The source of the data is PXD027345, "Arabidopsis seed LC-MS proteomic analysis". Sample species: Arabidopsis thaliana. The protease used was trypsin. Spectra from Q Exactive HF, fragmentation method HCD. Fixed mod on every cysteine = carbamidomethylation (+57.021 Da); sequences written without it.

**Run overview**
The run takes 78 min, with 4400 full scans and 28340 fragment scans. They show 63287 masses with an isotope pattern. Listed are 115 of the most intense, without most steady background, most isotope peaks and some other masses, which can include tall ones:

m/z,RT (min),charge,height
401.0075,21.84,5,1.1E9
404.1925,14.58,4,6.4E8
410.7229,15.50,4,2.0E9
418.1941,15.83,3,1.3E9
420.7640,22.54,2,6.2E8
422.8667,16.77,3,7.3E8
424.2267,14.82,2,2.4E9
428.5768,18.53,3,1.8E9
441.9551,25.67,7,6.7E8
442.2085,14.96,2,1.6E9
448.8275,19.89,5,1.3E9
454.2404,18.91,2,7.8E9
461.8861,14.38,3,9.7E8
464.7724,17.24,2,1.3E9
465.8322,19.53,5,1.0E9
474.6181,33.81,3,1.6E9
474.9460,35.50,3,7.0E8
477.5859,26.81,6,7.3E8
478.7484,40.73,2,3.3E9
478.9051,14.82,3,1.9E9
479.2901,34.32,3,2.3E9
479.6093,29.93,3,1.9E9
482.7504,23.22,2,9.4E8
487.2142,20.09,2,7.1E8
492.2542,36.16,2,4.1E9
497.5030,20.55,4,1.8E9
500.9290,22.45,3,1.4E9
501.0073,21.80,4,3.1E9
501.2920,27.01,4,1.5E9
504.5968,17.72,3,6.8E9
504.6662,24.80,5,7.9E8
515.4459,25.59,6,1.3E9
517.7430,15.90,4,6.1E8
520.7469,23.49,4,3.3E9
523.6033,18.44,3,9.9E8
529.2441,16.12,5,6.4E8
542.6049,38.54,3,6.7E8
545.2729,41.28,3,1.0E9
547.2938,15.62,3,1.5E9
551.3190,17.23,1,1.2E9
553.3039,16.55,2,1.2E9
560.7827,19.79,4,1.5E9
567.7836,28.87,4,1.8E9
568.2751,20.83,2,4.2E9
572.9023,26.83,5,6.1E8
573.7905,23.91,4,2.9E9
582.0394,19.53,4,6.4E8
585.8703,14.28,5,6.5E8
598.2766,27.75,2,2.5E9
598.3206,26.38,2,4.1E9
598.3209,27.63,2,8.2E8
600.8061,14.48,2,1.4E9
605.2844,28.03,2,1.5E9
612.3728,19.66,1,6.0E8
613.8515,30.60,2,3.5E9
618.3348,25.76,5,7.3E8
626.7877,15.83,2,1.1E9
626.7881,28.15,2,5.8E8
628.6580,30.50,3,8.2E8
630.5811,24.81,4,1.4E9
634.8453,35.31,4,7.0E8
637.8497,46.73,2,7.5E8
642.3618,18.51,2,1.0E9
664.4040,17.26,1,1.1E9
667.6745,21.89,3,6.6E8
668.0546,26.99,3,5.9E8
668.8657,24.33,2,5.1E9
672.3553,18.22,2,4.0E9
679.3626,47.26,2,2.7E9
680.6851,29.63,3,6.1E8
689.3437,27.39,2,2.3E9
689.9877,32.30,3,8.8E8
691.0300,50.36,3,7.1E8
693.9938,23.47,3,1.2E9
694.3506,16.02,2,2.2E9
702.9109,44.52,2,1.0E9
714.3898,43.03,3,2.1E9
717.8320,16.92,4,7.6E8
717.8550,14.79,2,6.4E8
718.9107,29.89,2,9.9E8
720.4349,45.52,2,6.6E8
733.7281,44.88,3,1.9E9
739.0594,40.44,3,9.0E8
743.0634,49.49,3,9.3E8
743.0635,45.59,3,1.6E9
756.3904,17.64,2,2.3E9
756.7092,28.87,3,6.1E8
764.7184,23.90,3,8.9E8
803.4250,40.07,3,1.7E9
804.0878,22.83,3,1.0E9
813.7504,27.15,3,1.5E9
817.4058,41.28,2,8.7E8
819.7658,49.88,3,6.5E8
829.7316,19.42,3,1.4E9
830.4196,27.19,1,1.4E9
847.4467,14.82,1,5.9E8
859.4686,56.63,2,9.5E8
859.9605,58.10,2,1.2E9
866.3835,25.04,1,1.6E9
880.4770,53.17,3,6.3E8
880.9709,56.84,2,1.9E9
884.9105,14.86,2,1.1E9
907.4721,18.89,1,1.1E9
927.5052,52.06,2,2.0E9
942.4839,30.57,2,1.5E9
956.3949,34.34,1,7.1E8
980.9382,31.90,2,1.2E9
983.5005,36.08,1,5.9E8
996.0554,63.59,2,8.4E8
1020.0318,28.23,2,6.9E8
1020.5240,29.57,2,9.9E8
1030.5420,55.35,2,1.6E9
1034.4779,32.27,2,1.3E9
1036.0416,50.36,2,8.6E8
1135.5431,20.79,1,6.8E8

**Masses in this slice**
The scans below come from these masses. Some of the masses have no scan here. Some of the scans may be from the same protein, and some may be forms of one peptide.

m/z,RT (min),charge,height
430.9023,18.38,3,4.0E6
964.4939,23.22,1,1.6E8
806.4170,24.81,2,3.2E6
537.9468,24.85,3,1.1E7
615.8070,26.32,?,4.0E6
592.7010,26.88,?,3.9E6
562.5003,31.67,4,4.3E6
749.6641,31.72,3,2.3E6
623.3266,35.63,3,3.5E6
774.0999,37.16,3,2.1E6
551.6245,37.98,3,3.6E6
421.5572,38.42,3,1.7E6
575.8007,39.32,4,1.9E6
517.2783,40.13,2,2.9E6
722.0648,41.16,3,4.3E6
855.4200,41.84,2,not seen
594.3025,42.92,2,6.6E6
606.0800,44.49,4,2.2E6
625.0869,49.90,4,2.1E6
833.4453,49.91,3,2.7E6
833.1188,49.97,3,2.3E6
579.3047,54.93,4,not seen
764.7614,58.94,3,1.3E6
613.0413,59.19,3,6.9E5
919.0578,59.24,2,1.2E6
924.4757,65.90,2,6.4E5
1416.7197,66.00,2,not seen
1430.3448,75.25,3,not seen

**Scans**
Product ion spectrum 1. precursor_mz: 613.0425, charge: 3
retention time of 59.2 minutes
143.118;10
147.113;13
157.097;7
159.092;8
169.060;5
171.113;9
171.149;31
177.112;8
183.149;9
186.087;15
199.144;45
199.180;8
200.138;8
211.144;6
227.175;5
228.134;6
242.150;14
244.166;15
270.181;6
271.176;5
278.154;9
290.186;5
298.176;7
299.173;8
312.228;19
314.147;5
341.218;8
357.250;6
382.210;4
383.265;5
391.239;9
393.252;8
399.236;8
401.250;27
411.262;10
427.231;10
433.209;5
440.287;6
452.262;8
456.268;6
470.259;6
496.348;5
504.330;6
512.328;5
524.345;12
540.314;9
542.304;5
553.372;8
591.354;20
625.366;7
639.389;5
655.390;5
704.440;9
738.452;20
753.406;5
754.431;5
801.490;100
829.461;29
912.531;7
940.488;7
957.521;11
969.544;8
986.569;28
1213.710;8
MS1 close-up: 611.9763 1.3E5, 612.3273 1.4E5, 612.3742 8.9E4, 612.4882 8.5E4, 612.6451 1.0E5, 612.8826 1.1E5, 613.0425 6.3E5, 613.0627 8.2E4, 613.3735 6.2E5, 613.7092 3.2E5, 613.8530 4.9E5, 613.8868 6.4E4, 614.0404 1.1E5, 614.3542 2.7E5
Candidate peptides:
1. VVILGAAGGIGQPLSLLMK (confidence 99%)
From: Malate dehydrogenase 2, mitochondrial (At3g15020, Q9LKA3)
Fragment annotation: 143.118 = internal LG-28, 147.113 = y1, 171.113 = internal LG, 171.149 = a2, 183.149 = internal PL-28, 186.087 = internal GQ, 199.144 = b2, 199.180 = internal IL-28, 211.144 = internal PL, 227.175 = internal IL, 228.134 = internal GGI, 242.150 = internal LGA, 278.154 = y2, 298.176 = internal PLS, 299.173 = internal IGQ, 312.228 = b3, 383.265 = internal VILG, 391.239 = y3, 401.250 = y7^2, 411.262 = internal PLSL, 524.345 = internal PLSLL, 553.372 = b6, 591.354 = y5, 655.390 = internal PLSLLM, 704.440 = y6, 738.452 = b9, 754.431 = y16-18^2, 801.490 = y7, 912.531 = y8-17, 969.544 = y9-17, 986.569 = y9

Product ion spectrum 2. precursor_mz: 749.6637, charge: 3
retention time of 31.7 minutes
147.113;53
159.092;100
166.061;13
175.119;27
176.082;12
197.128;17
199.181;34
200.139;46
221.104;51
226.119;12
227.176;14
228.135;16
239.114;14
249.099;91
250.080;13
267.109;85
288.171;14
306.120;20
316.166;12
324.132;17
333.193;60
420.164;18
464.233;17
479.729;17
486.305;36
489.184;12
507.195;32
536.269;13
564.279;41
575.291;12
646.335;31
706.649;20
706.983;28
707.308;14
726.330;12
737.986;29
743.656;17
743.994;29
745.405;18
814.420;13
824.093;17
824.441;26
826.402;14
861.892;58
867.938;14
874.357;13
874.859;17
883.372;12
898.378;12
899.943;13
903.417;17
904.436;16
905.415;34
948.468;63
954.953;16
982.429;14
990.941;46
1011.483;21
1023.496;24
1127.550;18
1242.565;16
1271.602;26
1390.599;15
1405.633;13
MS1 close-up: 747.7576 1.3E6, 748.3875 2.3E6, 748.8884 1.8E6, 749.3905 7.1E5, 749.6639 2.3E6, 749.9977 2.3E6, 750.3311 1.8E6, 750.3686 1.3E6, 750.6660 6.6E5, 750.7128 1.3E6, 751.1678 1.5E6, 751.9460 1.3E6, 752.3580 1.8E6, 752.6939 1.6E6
Candidate peptides:
1. EHGNSPGYYDGRYWTMWK (confidence 99%)
From: Ribulose bisphosphate carboxylase small subunit 1A, chloroplastic (RBCS-1A, P10795)
Fragment annotation: 147.113 = y1, 159.092 = Imm-W, 239.114 = a2, 249.099 = b2-18, 267.109 = b2, 306.120 = b3-18, 316.166 = y2-17, 324.132 = b3, 333.193 = y2, 420.164 = b4-18, 464.233 = y3, 507.195 = b5-18, 564.279 = y8^2, 706.649 = y17^3, 706.983 = y17^3 13C, 743.656 = precursor-18^3, 743.994 = precursor-17^3, 861.892 = y13^2, 883.372 = b15-18^2, 905.415 = y14^2, 982.429 = y16-17^2, 990.941 = y16^2, 1127.550 = y8, 1242.565 = y9, 1405.633 = y10

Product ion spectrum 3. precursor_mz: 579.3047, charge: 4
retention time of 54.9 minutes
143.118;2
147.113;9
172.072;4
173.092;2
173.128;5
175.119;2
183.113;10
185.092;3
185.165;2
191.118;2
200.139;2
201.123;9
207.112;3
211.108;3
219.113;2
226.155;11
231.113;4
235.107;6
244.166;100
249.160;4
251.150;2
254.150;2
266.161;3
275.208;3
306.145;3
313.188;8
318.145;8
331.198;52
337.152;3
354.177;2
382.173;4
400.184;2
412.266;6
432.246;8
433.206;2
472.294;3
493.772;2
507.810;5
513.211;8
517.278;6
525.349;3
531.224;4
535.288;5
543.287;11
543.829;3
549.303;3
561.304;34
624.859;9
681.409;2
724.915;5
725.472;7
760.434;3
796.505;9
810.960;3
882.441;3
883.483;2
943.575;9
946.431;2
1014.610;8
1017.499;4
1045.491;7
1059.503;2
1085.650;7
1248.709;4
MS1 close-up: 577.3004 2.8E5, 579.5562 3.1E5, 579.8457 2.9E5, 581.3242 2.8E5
Candidate peptides:
1. EVGNMYTASLYAAFASLIHKK (confidence 99%)
From: Hydroxymethylglutaryl-CoA synthase (HMGS, P54873)
Fragment annotation: 147.113 = y1, 201.123 = a2, 211.108 = b2-18, 275.208 = y2, 306.145 = internal YAA, 382.173 = b4-18, 400.184 = b4, 412.266 = y3, 472.294 = y8^2, 507.810 = y9^2, 513.211 = b5-18, 525.349 = y4, 531.224 = b5, 624.859 = y11^2, 681.409 = y12^2, 724.915 = y13^2, 725.472 = y6, 760.434 = y14^2, 796.505 = y7, 810.960 = y15^2, 883.483 = y16-18^2, 943.575 = y8, 1014.610 = y9, 1085.650 = y10, 1248.709 = y11

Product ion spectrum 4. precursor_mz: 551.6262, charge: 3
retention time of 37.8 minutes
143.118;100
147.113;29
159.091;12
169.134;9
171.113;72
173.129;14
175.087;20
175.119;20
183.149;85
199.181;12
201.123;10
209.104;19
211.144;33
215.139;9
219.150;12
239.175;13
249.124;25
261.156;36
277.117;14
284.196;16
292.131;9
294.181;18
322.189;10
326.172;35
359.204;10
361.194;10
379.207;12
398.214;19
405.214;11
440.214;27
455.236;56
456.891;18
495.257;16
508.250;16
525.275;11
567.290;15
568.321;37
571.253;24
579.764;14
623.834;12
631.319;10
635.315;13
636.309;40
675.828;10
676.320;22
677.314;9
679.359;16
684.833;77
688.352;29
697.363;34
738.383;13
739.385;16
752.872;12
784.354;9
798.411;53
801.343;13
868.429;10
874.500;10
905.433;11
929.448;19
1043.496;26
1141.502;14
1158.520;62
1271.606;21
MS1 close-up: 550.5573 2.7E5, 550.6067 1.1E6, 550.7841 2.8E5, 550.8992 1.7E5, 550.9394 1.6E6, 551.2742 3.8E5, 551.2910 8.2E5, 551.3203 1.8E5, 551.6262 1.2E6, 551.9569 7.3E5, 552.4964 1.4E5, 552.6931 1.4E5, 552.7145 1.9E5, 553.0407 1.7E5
Candidate peptides:
1. GLLPLDNMTEIGHNK as its M+1 isotope (confidence 99%)
From: hypothetical protein (At5g46230, A0A654G9E8)
Fragment annotation: 143.118 = a2, 147.113 = y1, 171.113 = b2, 183.149 = internal LP-28, 211.144 = internal LP, 261.156 = y2, 284.196 = b3, 326.172 = internal PLD, 398.214 = y3, 440.214 = internal PLDN, 455.236 = y4, 456.891 = y12^3, 568.321 = y5, 571.253 = y10-17^2, 579.764 = y10^2, 636.309 = y11^2, 675.828 = y12-18^2, 676.320 = y12-17^2, 679.359 = y6-18, 684.833 = y12^2, 697.363 = y6, 798.411 = y7, 929.448 = y8, 1043.496 = y9, 1141.502 = y10-17, 1158.520 = y10, 1271.606 = y11

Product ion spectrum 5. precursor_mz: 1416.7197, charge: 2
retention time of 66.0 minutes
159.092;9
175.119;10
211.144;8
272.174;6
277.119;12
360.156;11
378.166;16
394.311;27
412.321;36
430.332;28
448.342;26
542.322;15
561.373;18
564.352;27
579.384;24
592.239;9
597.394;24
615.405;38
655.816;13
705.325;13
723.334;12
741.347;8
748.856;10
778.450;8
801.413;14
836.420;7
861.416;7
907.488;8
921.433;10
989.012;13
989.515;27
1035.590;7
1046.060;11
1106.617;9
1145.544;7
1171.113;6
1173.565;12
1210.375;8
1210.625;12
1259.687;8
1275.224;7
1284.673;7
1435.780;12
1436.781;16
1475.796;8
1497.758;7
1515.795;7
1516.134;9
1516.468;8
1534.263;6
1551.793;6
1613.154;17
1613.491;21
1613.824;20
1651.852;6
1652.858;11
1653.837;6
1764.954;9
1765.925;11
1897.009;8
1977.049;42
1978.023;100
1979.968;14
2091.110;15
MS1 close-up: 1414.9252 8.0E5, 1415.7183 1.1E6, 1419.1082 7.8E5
Candidate peptides:
1. FETLSYLPDLTDSELAKEVDYLIR as its M+2 isotope (confidence 99%)
From: Ribulose bisphosphate carboxylase small subunit 1A, chloroplastic (RBCS-1A, P10795)
Fragment annotation: 175.119 = y1, 277.119 = b2, 360.156 = b3-18, 378.166 = b3, 564.352 = y4, 723.334 = b6-18, 741.347 = b6, 778.450 = y6, 836.420 = b7-18, 907.488 = y7, 989.012 = y17^2, 989.515 = y17^2 13C, 1035.590 = y8, 1106.617 = y9, 1435.780 = y12, 1436.781 = y12 13C, 1651.852 = y14, 1652.858 = y14 13C, 1764.954 = y15

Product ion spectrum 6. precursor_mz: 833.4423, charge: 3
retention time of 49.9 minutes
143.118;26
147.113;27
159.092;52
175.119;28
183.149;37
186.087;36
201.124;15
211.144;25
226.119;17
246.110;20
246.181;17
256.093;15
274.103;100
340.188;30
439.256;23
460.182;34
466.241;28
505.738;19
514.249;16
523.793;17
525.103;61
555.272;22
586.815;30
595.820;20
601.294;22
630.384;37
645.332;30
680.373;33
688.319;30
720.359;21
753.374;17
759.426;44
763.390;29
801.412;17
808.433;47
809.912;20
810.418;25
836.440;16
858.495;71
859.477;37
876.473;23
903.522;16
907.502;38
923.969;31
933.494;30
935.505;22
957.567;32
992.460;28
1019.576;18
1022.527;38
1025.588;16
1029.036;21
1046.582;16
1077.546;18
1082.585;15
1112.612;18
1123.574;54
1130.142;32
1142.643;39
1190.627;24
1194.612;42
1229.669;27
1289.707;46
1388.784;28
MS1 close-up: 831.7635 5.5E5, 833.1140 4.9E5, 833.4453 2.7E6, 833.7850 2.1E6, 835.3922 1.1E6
Candidate peptides:
1. IHDHLFIGLSGLATDVQTLYQR as its M+1 isotope (confidence 99%)
From: Proteasome subunit beta type-3-B (PBC2, O81153)
Fragment annotation: 175.119 = y1, 466.241 = y3, 523.793 = b9^2, 586.815 = b11-18^2, 595.820 = b11^2, 680.373 = y5, 763.390 = b6, 808.433 = y6, 836.440 = b16-18^2, 876.473 = b7, 907.502 = y7, 933.494 = b8, 1022.527 = y8, 1046.582 = b9, 1123.574 = y9, 1190.627 = b11, 1194.612 = y10

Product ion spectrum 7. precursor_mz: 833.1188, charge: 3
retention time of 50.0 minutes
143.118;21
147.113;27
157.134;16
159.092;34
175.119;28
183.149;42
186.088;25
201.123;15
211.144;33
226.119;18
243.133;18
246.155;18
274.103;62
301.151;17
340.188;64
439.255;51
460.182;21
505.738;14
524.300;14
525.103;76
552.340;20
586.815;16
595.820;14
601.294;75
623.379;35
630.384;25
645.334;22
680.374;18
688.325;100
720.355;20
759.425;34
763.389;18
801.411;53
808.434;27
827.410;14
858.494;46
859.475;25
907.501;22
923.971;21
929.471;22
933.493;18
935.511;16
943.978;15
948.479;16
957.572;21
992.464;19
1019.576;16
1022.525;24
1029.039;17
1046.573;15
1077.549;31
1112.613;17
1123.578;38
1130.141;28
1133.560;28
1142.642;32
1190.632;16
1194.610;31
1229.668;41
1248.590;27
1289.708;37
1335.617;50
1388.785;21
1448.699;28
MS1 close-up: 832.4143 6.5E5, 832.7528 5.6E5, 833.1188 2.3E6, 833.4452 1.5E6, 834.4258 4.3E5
Candidate peptides:
1. IHDHLFIGLSGLATDVQTLYQR (confidence 99%)
From: Proteasome subunit beta type-3-B (PBC2, O81153)
Fragment annotation: 175.119 = y1, 586.815 = b11-18^2, 595.820 = b11^2, 680.374 = y5, 763.389 = b6, 808.434 = y6, 907.501 = y7, 933.493 = b8, 1022.525 = y8, 1046.573 = b9, 1123.578 = y9, 1190.632 = b11, 1194.610 = y10

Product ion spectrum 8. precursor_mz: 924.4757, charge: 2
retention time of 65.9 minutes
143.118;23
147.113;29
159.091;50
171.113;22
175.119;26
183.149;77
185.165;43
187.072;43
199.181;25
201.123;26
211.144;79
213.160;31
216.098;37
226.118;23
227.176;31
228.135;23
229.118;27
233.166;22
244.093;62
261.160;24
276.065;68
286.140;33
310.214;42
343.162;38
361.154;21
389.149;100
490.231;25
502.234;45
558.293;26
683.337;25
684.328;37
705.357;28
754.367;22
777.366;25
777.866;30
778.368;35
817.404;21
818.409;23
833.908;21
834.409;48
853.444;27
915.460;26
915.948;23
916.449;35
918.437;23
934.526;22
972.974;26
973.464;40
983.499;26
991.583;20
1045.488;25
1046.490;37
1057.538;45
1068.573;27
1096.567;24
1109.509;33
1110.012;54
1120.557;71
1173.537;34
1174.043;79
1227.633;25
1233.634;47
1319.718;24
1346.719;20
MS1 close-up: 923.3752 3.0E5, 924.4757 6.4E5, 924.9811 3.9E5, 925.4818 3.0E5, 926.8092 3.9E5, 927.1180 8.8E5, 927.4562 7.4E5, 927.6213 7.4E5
Candidate peptides:
1. CDILLLGGGMIFTFYK (confidence 99%)
From: Phosphoglycerate kinase 1, chloroplastic (PGK1, Q9LD57) (or a close relative)
Fragment annotation: 147.113 = y1, 228.135 = internal LGG, 276.065 = b2, 361.154 = a3, 389.149 = b3, 502.234 = b4, 558.293 = y4, 705.357 = y5, 1120.557 = y10, 1233.634 = y11, 1346.719 = y12

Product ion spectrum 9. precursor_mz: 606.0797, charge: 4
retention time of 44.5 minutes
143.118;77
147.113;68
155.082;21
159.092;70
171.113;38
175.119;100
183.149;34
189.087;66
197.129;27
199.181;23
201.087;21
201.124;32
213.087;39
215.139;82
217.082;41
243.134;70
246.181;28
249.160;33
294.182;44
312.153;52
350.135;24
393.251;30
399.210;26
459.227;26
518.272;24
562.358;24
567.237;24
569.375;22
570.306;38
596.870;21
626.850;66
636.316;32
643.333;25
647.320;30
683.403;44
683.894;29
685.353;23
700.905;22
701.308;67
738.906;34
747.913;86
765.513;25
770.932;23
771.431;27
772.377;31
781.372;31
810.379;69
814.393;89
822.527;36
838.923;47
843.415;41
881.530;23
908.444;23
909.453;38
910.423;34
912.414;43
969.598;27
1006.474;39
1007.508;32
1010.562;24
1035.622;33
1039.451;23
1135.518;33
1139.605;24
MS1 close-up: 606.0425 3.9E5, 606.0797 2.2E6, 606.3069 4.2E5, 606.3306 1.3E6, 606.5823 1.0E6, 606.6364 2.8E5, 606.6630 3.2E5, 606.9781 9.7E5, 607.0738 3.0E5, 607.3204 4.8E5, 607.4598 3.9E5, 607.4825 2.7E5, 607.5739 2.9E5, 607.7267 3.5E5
Candidate peptides:
1. (ac)-SAEEKNLIEILEEGHKVDVVK (confidence 99%)
From: Molybdopterin synthase catalytic subunit (MOCS2, O22827)
Fragment annotation: 147.113 = y1, 201.087 = b2, 246.181 = y2, 570.306 = y10^2, 626.850 = y11^2, 701.308 = b6, 738.906 = y13-18^2, 747.913 = y13^2, 814.393 = b7, 1010.562 = y9, 1139.605 = y10

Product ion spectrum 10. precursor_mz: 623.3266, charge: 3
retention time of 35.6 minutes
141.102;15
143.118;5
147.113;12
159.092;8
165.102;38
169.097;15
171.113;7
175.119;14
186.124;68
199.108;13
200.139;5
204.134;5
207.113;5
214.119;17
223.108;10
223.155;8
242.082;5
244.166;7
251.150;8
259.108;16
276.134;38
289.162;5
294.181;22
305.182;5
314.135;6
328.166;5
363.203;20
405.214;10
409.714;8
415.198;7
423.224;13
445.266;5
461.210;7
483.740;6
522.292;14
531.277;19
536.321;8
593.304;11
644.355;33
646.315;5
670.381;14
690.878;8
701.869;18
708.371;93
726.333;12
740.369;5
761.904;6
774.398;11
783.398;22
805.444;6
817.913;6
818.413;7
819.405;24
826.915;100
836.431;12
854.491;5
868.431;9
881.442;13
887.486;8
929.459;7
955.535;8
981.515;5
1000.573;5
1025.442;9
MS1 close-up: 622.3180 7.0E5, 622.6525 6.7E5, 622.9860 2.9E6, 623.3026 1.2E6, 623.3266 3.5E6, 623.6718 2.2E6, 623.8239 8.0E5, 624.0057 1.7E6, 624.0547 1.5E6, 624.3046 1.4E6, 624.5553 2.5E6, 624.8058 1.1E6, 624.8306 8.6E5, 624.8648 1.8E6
Candidate peptides:
1. NVSYDSEVTAILENRR as its M+2 isotope (confidence 90%)
From: hypothetical protein (At5g46230, A0A654G9E8)
Fragment annotation: 175.119 = y1, 186.124 = a2, 214.119 = b2, 445.266 = y3, 536.321 = y9^2, 644.355 = y11^2, 701.869 = y12^2, 774.398 = y13-18^2, 783.398 = y13^2, 817.913 = y14-18^2, 818.413 = y14-18^2 13C, 826.915 = y14^2, 854.491 = y7-17, 955.535 = y8-17

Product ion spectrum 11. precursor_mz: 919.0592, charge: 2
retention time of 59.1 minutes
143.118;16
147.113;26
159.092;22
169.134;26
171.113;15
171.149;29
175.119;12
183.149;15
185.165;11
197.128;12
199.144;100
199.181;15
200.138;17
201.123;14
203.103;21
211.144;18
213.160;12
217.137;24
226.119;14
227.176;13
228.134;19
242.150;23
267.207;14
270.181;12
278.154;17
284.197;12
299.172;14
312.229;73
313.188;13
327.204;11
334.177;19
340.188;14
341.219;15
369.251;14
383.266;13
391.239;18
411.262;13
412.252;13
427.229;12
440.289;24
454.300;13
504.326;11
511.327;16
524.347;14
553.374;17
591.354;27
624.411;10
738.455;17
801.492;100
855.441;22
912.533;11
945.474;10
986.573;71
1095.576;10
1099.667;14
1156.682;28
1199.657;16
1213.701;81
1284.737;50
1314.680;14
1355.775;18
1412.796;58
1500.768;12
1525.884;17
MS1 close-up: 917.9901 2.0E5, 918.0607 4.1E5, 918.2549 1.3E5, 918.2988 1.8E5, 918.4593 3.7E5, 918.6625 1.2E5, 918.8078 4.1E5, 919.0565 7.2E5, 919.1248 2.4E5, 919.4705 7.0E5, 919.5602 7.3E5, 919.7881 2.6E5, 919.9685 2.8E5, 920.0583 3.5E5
The same neutral mass as scan 1, in a different charge state and at about the same time. Recurring here: that scan's b6, b9, y1, y2, y3, y5, y7 and y9.
Candidate peptides:
1. VVILGAAGGIGQPLSLLMK (confidence 99%)
From: Malate dehydrogenase 2, mitochondrial (At3g15020, Q9LKA3)
Fragment annotation: 143.118 = internal LG-28, 147.113 = y1, 171.113 = internal LG, 171.149 = a2, 183.149 = internal PL-28, 185.165 = internal VI-28, 199.144 = b2, 199.181 = internal IL-28, 201.123 = internal LS, 211.144 = internal PL, 213.160 = internal VI, 226.119 = internal QP, 227.176 = internal IL, 228.134 = internal GGI, 242.150 = internal LGA, 278.154 = y2, 284.197 = internal ILG, 299.172 = internal IGQ, 312.229 = b3, 313.188 = internal LGAA, 383.266 = internal VILG, 391.239 = y3, 411.262 = internal PLSL, 504.326 = y4, 524.347 = internal PLSLL, 553.374 = b6, 591.354 = y5, 624.411 = b7, 738.455 = b9, 801.492 = y7, 912.533 = y8-17, 986.573 = y9, 1099.667 = y10, 1156.682 = y11, 1213.701 = y12, 1284.737 = y13, 1355.775 = y14, 1412.796 = y15, 1525.884 = y16

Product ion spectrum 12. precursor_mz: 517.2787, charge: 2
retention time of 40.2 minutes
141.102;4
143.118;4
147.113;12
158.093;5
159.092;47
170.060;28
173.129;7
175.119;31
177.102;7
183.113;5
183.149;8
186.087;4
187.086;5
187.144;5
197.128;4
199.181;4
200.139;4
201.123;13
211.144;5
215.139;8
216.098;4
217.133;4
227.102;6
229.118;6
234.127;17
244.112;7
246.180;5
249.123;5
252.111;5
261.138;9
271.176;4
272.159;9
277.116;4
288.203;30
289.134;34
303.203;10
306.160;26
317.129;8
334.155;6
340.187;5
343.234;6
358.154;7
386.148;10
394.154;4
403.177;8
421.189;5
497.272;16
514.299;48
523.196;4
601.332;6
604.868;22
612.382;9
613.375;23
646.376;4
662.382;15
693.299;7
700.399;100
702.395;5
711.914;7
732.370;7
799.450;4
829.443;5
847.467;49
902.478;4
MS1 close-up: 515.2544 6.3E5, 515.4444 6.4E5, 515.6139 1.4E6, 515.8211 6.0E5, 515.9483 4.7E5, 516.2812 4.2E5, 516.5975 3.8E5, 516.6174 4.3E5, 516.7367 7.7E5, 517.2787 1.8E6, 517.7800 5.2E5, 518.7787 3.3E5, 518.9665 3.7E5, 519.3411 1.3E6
Candidate peptides:
1. WFSVPELR (confidence 99%)
From: AT3g61540/F2A19_140 (F2A19.140, Q9M314)
Fragment annotation: 158.093 = y1-17, 159.092 = Imm-W, 175.119 = y1, 197.128 = internal VP, 227.102 = internal PE, 271.176 = y2-17, 288.203 = y2, 306.160 = a2, 334.155 = b2, 340.187 = internal PEL, 403.177 = b3-18, 421.189 = b3, 497.272 = y4-17, 514.299 = y4, 700.399 = y6, 847.467 = y7

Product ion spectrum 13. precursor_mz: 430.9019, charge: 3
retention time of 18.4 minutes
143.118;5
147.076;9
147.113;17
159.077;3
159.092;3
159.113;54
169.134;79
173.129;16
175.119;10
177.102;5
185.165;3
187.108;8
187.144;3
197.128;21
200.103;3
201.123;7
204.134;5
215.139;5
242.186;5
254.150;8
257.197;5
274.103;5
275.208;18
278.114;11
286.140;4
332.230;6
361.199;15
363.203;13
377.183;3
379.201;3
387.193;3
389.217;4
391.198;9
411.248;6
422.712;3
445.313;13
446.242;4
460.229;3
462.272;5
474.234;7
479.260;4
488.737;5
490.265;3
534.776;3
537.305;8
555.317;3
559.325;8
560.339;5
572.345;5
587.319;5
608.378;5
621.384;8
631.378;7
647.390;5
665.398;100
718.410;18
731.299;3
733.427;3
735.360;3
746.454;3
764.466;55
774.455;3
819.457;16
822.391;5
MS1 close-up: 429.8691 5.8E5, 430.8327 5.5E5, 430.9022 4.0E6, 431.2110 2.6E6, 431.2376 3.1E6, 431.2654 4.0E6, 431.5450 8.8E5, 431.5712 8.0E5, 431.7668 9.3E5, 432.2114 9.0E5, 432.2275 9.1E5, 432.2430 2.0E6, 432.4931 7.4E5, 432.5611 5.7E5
Candidate peptides:
1. SVGDLTSADLKGK (confidence 99%)
From: Phosphoglycerate kinase 1, chloroplastic (PGK1, Q9LD57)
Fragment annotation: 147.113 = y1, 159.113 = a2, 187.108 = b2, 204.134 = y2, 274.103 = internal SAD, 286.140 = internal GDL, 332.230 = y3, 445.313 = y4, 560.339 = y5, 631.378 = y6, 718.410 = y7, 819.457 = y8

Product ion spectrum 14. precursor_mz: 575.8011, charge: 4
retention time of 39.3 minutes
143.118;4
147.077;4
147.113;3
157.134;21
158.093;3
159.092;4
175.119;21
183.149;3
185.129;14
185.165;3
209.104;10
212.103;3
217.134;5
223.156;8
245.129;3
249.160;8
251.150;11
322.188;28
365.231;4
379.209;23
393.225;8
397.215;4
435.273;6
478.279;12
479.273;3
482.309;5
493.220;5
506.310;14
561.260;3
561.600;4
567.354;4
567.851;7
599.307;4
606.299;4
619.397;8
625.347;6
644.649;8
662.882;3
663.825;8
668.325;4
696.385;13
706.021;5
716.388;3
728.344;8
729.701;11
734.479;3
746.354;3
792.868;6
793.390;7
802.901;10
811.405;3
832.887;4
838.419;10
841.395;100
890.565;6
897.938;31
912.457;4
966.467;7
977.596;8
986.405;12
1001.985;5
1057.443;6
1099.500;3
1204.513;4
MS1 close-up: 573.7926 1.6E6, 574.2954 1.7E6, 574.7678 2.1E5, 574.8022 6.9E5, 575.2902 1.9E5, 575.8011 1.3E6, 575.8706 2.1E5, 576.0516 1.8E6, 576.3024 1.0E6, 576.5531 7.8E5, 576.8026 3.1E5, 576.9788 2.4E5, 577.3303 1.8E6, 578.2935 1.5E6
Candidate peptides:
1. LALAHLPEEERTEDAFVGFR (confidence 99%)
From: Xanthoxin dehydrogenase (ABA2, Q9C826)
Fragment annotation: 157.134 = a2, 158.093 = y1-17, 175.119 = y1, 185.129 = b2, 209.104 = internal AH, 223.156 = internal HL-28, 251.150 = internal HL, 322.188 = y2, 379.209 = y3, 393.225 = internal ALAH, 435.273 = internal LAHL, 478.279 = y4, 506.310 = b5, 561.260 = y14^3, 561.600 = y14^3 13C, 599.307 = y10^2, 619.397 = b6, 625.347 = y5, 644.649 = y16^3, 663.825 = y11^2, 668.325 = y17^3, 696.385 = y6, 706.021 = y18^3, 728.344 = y12^2, 729.701 = y19^3, 792.868 = y13^2, 802.901 = b14^2, 811.405 = y7, 832.887 = y14-17^2, 838.419 = b15^2, 841.395 = y14^2, 897.938 = y15^2, 966.467 = y16^2, 1001.985 = y17^2

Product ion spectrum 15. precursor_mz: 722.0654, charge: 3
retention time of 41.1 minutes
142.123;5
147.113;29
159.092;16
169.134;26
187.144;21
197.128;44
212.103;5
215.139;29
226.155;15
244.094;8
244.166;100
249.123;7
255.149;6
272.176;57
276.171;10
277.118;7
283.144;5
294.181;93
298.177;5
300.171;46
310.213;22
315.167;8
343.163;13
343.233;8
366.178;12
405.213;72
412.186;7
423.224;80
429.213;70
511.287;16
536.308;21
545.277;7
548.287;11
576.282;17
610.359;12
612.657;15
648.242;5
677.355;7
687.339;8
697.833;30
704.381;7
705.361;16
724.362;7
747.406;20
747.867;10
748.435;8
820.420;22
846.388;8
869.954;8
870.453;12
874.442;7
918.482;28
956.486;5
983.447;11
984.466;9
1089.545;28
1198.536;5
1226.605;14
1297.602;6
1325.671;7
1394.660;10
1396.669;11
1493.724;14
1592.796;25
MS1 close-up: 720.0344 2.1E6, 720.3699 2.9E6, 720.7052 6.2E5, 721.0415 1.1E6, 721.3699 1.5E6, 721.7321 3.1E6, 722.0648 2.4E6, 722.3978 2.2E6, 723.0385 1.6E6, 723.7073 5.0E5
Candidate peptides:
1. LTIPVTNVVHPEYEEVVPK as its M+1 isotope (confidence 99%)
From: J domain-containing protein (AN1_LOCUS8417, A0A654EUI1)
Fragment annotation: 147.113 = y1, 187.144 = a2, 197.128 = b2-18, 215.139 = b2, 226.155 = y2-18, 244.166 = y2, 298.177 = internal PVT, 310.213 = b3-18, 315.167 = internal VTN, 343.233 = y3, 423.224 = y7-18^2, 511.287 = internal PVTNV, 545.277 = y9^2, 610.359 = internal PVTNVV, 612.657 = y16^3, 820.420 = y14^2, 869.954 = y15^2, 870.453 = y15^2 13C, 918.482 = y16^2, 1089.545 = y9, 1226.605 = y10, 1325.671 = y11

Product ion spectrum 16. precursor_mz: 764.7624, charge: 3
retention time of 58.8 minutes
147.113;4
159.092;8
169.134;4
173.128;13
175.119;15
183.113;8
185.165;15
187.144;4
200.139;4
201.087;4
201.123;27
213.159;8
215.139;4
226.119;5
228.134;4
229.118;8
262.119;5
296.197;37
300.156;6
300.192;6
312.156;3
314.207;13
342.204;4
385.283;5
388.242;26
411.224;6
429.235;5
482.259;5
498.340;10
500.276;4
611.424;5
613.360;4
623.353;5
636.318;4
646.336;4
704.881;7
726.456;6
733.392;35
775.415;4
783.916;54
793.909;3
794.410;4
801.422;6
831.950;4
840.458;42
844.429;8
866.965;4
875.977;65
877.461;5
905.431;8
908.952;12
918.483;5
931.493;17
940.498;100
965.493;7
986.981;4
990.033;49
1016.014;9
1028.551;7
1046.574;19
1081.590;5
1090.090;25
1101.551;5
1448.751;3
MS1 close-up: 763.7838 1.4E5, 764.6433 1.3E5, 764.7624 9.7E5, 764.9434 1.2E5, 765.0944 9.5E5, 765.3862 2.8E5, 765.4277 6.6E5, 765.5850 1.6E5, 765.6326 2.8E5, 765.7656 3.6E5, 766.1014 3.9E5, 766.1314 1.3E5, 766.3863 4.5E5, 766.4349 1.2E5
Candidate peptides:
1. ISLVEALTGYTVNLTTLDGRR (confidence 99%)
From: J domain-containing protein (AN1_LOCUS8417, A0A654EUI1)
Fragment annotation: 173.128 = a2, 175.119 = y1, 183.113 = b2-18, 185.165 = internal LV-28, 187.144 = internal LT-28, 200.139 = internal NL-28, 201.087 = internal EA, 201.123 = b2, 213.159 = internal LV, 215.139 = internal LT, 228.134 = internal NL, 229.118 = internal VE, 296.197 = b3-18, 300.156 = internal VEA, 300.192 = internal SLV, 314.207 = b3, 342.204 = internal LVE, 388.242 = y3, 429.235 = internal SLVE, 613.360 = b6, 623.353 = y11^2, 704.881 = y12^2, 733.392 = y13^2, 783.916 = y14^2, 801.422 = y7-17, 831.950 = y15-17^2, 840.458 = y15^2, 866.965 = y16-18^2, 875.977 = y16^2, 931.493 = y17-18^2, 940.498 = y17^2, 990.033 = y18^2, 1028.551 = y9-17, 1046.574 = y19^2, 1090.090 = y20^2, 1448.751 = y13-17

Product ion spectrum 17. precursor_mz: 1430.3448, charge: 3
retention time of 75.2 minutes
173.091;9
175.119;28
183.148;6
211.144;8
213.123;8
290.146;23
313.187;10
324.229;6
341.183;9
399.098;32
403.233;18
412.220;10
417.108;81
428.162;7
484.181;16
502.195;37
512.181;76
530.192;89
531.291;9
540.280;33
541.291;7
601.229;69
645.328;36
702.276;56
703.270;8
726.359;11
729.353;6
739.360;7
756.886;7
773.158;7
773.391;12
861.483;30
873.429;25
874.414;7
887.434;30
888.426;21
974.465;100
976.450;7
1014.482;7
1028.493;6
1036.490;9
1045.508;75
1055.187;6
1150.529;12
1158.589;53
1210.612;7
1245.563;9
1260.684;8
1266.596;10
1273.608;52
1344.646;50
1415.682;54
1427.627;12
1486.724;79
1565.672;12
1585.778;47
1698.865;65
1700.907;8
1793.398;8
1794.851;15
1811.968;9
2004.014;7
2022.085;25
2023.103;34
Candidate peptides: none found

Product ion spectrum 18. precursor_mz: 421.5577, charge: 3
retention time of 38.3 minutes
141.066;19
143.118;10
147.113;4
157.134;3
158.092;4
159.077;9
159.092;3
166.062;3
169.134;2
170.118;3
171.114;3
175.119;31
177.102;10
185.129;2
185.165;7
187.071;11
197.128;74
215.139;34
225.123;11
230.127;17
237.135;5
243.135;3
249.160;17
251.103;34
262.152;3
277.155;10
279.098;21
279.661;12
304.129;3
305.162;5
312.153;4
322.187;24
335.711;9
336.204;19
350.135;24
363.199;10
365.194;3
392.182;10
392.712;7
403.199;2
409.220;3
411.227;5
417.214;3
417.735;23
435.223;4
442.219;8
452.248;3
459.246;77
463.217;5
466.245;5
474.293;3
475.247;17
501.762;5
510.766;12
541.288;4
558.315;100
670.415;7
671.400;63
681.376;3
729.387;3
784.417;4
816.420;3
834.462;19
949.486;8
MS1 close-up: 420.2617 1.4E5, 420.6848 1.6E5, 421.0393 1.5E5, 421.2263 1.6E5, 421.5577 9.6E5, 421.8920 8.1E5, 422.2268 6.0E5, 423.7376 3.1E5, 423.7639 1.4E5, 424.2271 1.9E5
Candidate peptides:
1. ELADYLVHFR (confidence 99%)
From: AT3g61540/F2A19_140 (F2A19.140, Q9M314)
Fragment annotation: 157.134 = internal LA-28, 158.092 = y1-17, 159.077 = internal AD-28, 175.119 = y1, 185.129 = internal LA, 187.071 = internal AD, 215.139 = a2, 225.123 = b2-18, 230.127 = y3^2, 237.135 = internal VH, 243.135 = b2, 249.160 = internal YL-28, 251.103 = internal DY-28, 277.155 = internal YL, 279.098 = internal DY, 279.661 = y4^2, 305.162 = y2-17, 322.187 = y2, 336.204 = y5^2, 350.135 = internal ADY, 392.182 = internal DYL, 409.220 = y6-17^2, 417.735 = y6^2, 442.219 = y3-17, 459.246 = y3, 463.217 = internal LADY, 466.245 = y7-18^2, 475.247 = y7^2, 501.762 = y8-18^2, 510.766 = y8^2, 541.288 = y4-17, 558.315 = y4, 671.400 = y5, 834.462 = y6, 949.486 = y7

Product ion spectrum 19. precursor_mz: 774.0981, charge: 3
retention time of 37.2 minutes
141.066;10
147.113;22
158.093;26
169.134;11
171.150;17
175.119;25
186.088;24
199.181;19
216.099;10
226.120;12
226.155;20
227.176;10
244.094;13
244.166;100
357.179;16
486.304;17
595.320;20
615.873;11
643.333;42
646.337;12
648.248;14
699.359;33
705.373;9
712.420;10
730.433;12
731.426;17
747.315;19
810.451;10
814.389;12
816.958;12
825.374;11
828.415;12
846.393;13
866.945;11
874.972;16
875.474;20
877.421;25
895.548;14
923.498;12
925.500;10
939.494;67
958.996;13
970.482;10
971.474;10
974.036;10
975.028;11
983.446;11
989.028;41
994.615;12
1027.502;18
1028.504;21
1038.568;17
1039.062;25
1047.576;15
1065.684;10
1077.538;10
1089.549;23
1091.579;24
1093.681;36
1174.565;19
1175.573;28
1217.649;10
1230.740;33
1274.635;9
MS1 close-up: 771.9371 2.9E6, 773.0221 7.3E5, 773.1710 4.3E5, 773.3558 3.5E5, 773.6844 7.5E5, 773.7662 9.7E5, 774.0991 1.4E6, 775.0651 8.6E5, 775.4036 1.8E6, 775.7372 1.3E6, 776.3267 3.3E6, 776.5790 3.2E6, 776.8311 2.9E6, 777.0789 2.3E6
Candidate peptides:
1. RLTIPVTNVVHPEYEEVVPK as its M+1 isotope (confidence 99%)
From: J domain-containing protein (AN1_LOCUS8417, A0A654EUI1)
Fragment annotation: 147.113 = y1, 226.155 = y2-18, 244.166 = y2, 615.873 = b11^2, 810.451 = b14^2, 874.972 = b15^2, 875.474 = b15^2 13C, 895.548 = b8, 939.494 = b16^2, 975.028 = y17^2, 989.028 = b17^2, 994.615 = b9, 1038.568 = b18^2, 1039.062 = b18^2 13C, 1065.684 = a10, 1089.549 = y9, 1093.681 = b10, 1230.740 = b11

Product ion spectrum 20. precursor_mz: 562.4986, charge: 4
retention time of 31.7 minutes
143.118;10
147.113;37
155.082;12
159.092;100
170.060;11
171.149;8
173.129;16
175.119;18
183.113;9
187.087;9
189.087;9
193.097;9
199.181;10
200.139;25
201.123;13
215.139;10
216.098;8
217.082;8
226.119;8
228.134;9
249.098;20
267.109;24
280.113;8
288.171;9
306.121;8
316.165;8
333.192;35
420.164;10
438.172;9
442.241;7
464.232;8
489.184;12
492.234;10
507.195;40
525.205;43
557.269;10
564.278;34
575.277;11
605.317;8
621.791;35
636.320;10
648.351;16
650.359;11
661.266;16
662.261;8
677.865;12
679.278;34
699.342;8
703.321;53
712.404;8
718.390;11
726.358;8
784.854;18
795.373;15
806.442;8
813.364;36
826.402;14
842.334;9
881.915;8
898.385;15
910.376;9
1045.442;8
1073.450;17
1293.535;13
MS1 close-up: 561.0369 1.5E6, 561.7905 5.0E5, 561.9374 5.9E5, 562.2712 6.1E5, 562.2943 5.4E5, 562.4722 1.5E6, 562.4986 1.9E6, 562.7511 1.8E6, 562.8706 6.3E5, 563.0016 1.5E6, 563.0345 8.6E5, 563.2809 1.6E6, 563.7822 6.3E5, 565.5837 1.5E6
Same neutral mass as scan 2, in a different charge state and at about the same time. Recurring here: that scan's b2, y1, y2, y3 and y8^2.
Candidate peptides:
1. EHGNSPGYYDGRYWTMWK (confidence 99%)
From: Ribulose bisphosphate carboxylase small subunit 1A, chloroplastic (RBCS-1A, P10795)
Fragment annotation: 147.113 = y1, 155.082 = internal PG, 159.092 = Imm-W, 249.098 = b2-18, 267.109 = b2, 306.121 = b3-18, 316.165 = y2-17, 333.192 = y2, 420.164 = b4-18, 438.172 = b4, 464.232 = y3, 507.195 = b5-18, 525.205 = b5, 564.278 = y8^2, 621.791 = y9^2, 661.266 = b7-18, 679.278 = b7, 703.321 = y10^2, 784.854 = y11^2, 813.364 = y12^2

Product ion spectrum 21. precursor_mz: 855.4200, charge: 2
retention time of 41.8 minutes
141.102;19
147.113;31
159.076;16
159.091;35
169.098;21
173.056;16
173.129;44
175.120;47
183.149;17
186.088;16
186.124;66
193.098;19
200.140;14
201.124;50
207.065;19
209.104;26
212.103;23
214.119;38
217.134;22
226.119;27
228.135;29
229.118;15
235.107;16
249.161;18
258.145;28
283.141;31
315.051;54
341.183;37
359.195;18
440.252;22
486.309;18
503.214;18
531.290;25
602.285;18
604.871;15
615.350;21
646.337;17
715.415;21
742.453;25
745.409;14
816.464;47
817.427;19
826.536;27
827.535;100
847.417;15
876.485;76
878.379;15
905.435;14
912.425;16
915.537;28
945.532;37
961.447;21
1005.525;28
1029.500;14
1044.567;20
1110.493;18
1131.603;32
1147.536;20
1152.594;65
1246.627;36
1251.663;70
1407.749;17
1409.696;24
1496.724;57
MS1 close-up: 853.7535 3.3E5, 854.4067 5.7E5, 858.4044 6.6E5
Candidate peptides:
1. NVSYDSEVTAILENR (confidence 99%)
From: hypothetical protein (At5g46230, A0A654G9E8)
Fragment annotation: 175.120 = y1, 186.124 = a2, 214.119 = b2, 283.141 = b3-18, 531.290 = y4, 715.415 = y6, 816.464 = y7, 915.537 = y8, 1044.567 = y9, 1131.603 = y10, 1246.627 = y11, 1409.696 = y12, 1496.724 = y13

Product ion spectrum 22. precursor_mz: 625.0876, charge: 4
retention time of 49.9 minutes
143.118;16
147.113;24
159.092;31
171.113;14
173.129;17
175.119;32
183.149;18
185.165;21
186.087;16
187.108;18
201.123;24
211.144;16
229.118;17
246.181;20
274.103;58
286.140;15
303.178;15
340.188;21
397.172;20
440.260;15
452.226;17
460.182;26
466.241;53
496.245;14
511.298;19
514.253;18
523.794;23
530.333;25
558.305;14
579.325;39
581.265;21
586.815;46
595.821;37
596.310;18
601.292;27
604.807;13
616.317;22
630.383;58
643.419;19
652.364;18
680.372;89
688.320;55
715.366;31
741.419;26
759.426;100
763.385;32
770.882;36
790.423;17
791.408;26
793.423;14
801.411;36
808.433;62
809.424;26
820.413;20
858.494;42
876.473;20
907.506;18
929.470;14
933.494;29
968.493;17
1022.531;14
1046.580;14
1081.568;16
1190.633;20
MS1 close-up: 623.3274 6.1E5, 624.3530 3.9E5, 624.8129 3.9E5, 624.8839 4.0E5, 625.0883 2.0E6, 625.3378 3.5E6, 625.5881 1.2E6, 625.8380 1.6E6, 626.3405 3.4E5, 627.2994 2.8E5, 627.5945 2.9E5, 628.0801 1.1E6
The same neutral mass as scan 7, at another charge and at about the same time. Recurring here: that scan's b9, b11, b11^2, y1, y5, y6, y7 and y8.
Candidate peptides:
1. IHDHLFIGLSGLATDVQTLYQR (confidence 99%)
From: Proteasome subunit beta type-3-B (PBC2, O81153)
Fragment annotation: 175.119 = y1, 303.178 = y2, 466.241 = y3, 523.794 = b9^2, 558.305 = b10-18^2, 579.325 = y4, 586.815 = b11-18^2, 595.821 = b11^2, 616.317 = b5, 652.364 = b12^2, 680.372 = y5, 763.385 = b6, 790.423 = y6-18, 791.408 = y6-17, 808.433 = y6, 876.473 = b7, 907.506 = y7, 933.494 = b8, 1022.531 = y8, 1046.580 = b9, 1190.633 = b11

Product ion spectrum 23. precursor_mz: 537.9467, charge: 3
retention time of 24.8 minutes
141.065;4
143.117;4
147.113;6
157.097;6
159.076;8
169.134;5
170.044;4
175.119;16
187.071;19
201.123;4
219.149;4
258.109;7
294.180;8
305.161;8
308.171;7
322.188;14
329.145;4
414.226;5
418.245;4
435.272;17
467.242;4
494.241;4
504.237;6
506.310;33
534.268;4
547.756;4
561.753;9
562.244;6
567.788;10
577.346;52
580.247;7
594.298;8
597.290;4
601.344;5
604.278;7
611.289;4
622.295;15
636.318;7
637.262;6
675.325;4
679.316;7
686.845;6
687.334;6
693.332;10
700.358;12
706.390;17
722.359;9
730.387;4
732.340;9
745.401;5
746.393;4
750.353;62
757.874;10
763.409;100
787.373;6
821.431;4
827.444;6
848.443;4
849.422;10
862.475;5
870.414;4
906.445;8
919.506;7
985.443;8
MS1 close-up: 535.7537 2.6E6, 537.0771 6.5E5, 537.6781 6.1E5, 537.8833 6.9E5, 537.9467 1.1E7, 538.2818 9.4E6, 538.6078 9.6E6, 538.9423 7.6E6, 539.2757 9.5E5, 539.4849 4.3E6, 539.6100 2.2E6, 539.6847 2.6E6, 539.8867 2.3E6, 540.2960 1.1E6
Candidate peptides:
1. IGHGEGAAGVGEAALFR (confidence 99%)
From: C2H2-type domain-containing protein (AXX17_At1g58700, A0A178WQL9)
Fragment annotation: 143.117 = a2, 157.097 = internal GV, 159.076 = internal GE-28, 175.119 = y1, 187.071 = internal GE, 258.109 = internal EGA, 305.161 = y2-17, 308.171 = b3, 322.188 = y2, 329.145 = internal EGAA, 418.245 = y3-17, 435.272 = y3, 494.241 = b5, 506.310 = y4, 577.346 = y5, 594.298 = a7, 622.295 = b7, 675.325 = b8-18, 693.332 = b8, 706.390 = y6, 722.359 = a9, 732.340 = b9-18, 745.401 = y7-18, 750.353 = b9, 763.409 = y7, 821.431 = a10, 849.422 = b10, 862.475 = y8, 906.445 = b11, 919.506 = y9
Probably mixed in: VDWRETPEAHVFK/3 at m/z 538.61, with 147.113 = y1, 294.180 = y2, 601.344 = y5, 730.387 = y6, 787.373 = b6, 827.444 = y7

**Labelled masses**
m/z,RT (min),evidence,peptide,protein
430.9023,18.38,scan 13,SVGDLTSADLKGK,PGK1
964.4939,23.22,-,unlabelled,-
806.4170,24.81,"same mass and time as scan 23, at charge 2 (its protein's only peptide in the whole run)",IGHGEGAAGVGEAALFR,C2H2-type domain-containing protein (A0A178WQL9) (rests on one peptide)
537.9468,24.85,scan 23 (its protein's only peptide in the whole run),IGHGEGAAGVGEAALFR,C2H2-type domain-containing protein (A0A178WQL9) (rests on one peptide)
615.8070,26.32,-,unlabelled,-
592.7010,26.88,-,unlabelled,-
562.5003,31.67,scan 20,EHGNSPGYYDGRYWTMWK,RBCS-1A
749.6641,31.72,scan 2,EHGNSPGYYDGRYWTMWK,RBCS-1A
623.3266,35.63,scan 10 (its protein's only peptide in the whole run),NVSYDSEVTAILENRR as its M+2 isotope,hypothetical protein (A0A654G9E8) (rests on one peptide)
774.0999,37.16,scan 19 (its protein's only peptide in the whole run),RLTIPVTNVVHPEYEEVVPK as its M+1 isotope,J domain-containing protein (A0A654EUI1) (rests on one peptide)
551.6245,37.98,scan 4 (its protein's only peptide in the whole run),GLLPLDNMTEIGHNK as its M+1 isotope,hypothetical protein (A0A654G9E8) (rests on one peptide)
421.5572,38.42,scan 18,ELADYLVHFR,F2A19.140
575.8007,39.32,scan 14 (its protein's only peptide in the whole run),LALAHLPEEERTEDAFVGFR,ABA2 (rests on one peptide)
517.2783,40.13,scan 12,WFSVPELR,F2A19.140
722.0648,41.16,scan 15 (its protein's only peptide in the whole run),LTIPVTNVVHPEYEEVVPK as its M+1 isotope,J domain-containing protein (A0A654EUI1) (rests on one peptide)
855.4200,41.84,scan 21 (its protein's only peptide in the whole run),NVSYDSEVTAILENR,hypothetical protein (A0A654G9E8) (rests on one peptide)
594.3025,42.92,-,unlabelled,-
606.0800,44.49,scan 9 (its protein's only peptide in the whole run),(ac)-SAEEKNLIEILEEGHKVDVVK,MOCS2 (rests on one peptide)
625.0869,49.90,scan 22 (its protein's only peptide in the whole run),IHDHLFIGLSGLATDVQTLYQR,PBC2 (rests on one peptide)
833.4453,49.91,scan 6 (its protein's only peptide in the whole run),IHDHLFIGLSGLATDVQTLYQR as its M+1 isotope,PBC2 (rests on one peptide)
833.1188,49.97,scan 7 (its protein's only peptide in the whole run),IHDHLFIGLSGLATDVQTLYQR,PBC2 (rests on one peptide)
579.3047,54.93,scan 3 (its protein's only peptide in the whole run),EVGNMYTASLYAAFASLIHKK,HMGS (rests on one peptide)
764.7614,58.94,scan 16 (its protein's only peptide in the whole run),ISLVEALTGYTVNLTTLDGRR,J domain-containing protein (A0A654EUI1) (rests on one peptide)
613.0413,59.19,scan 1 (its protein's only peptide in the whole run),VVILGAAGGIGQPLSLLMK,At3g15020 (rests on one peptide)
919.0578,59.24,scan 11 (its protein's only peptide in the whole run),VVILGAAGGIGQPLSLLMK,At3g15020 (rests on one peptide)
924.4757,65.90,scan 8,CDILLLGGGMIFTFYK,PGK1 (or a close relative)
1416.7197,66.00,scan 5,FETLSYLPDLTDSELAKEVDYLIR as its M+2 isotope,RBCS-1A
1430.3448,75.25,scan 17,unlabelled,-

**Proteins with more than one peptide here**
- Scans 2, 5 and 20: 2 peptides of Ribulose bisphosphate carboxylase small subunit 1A, chloroplastic (RBCS-1A, P10795). These scans cover residues 67-90 and 109-126 of its 180 residues.
- Scans 4, 10 and 21: 3 peptides of hypothetical protein (At5g46230, A0A654G9E8). These scans cover residues 39-53 and 76-91 of its 143 residues.
- Scans 8 and 13: 2 peptides of Phosphoglycerate kinase 1, chloroplastic (PGK1, Q9LD57). These scans cover residues 81-93 and 292-307 of its 481 residues. 1 of the peptides could also come from a close relative.
- Scans 12 and 18: 2 peptides of AT3g61540/F2A19_140 (F2A19.140, Q9M314). These scans cover residues 74-81 and 177-186 of its 515 residues.
- Scans 15, 16 and 19: 3 peptides of J domain-containing protein (AN1_LOCUS8417, A0A654EUI1). These scans cover residues 258-297 of its 337 residues.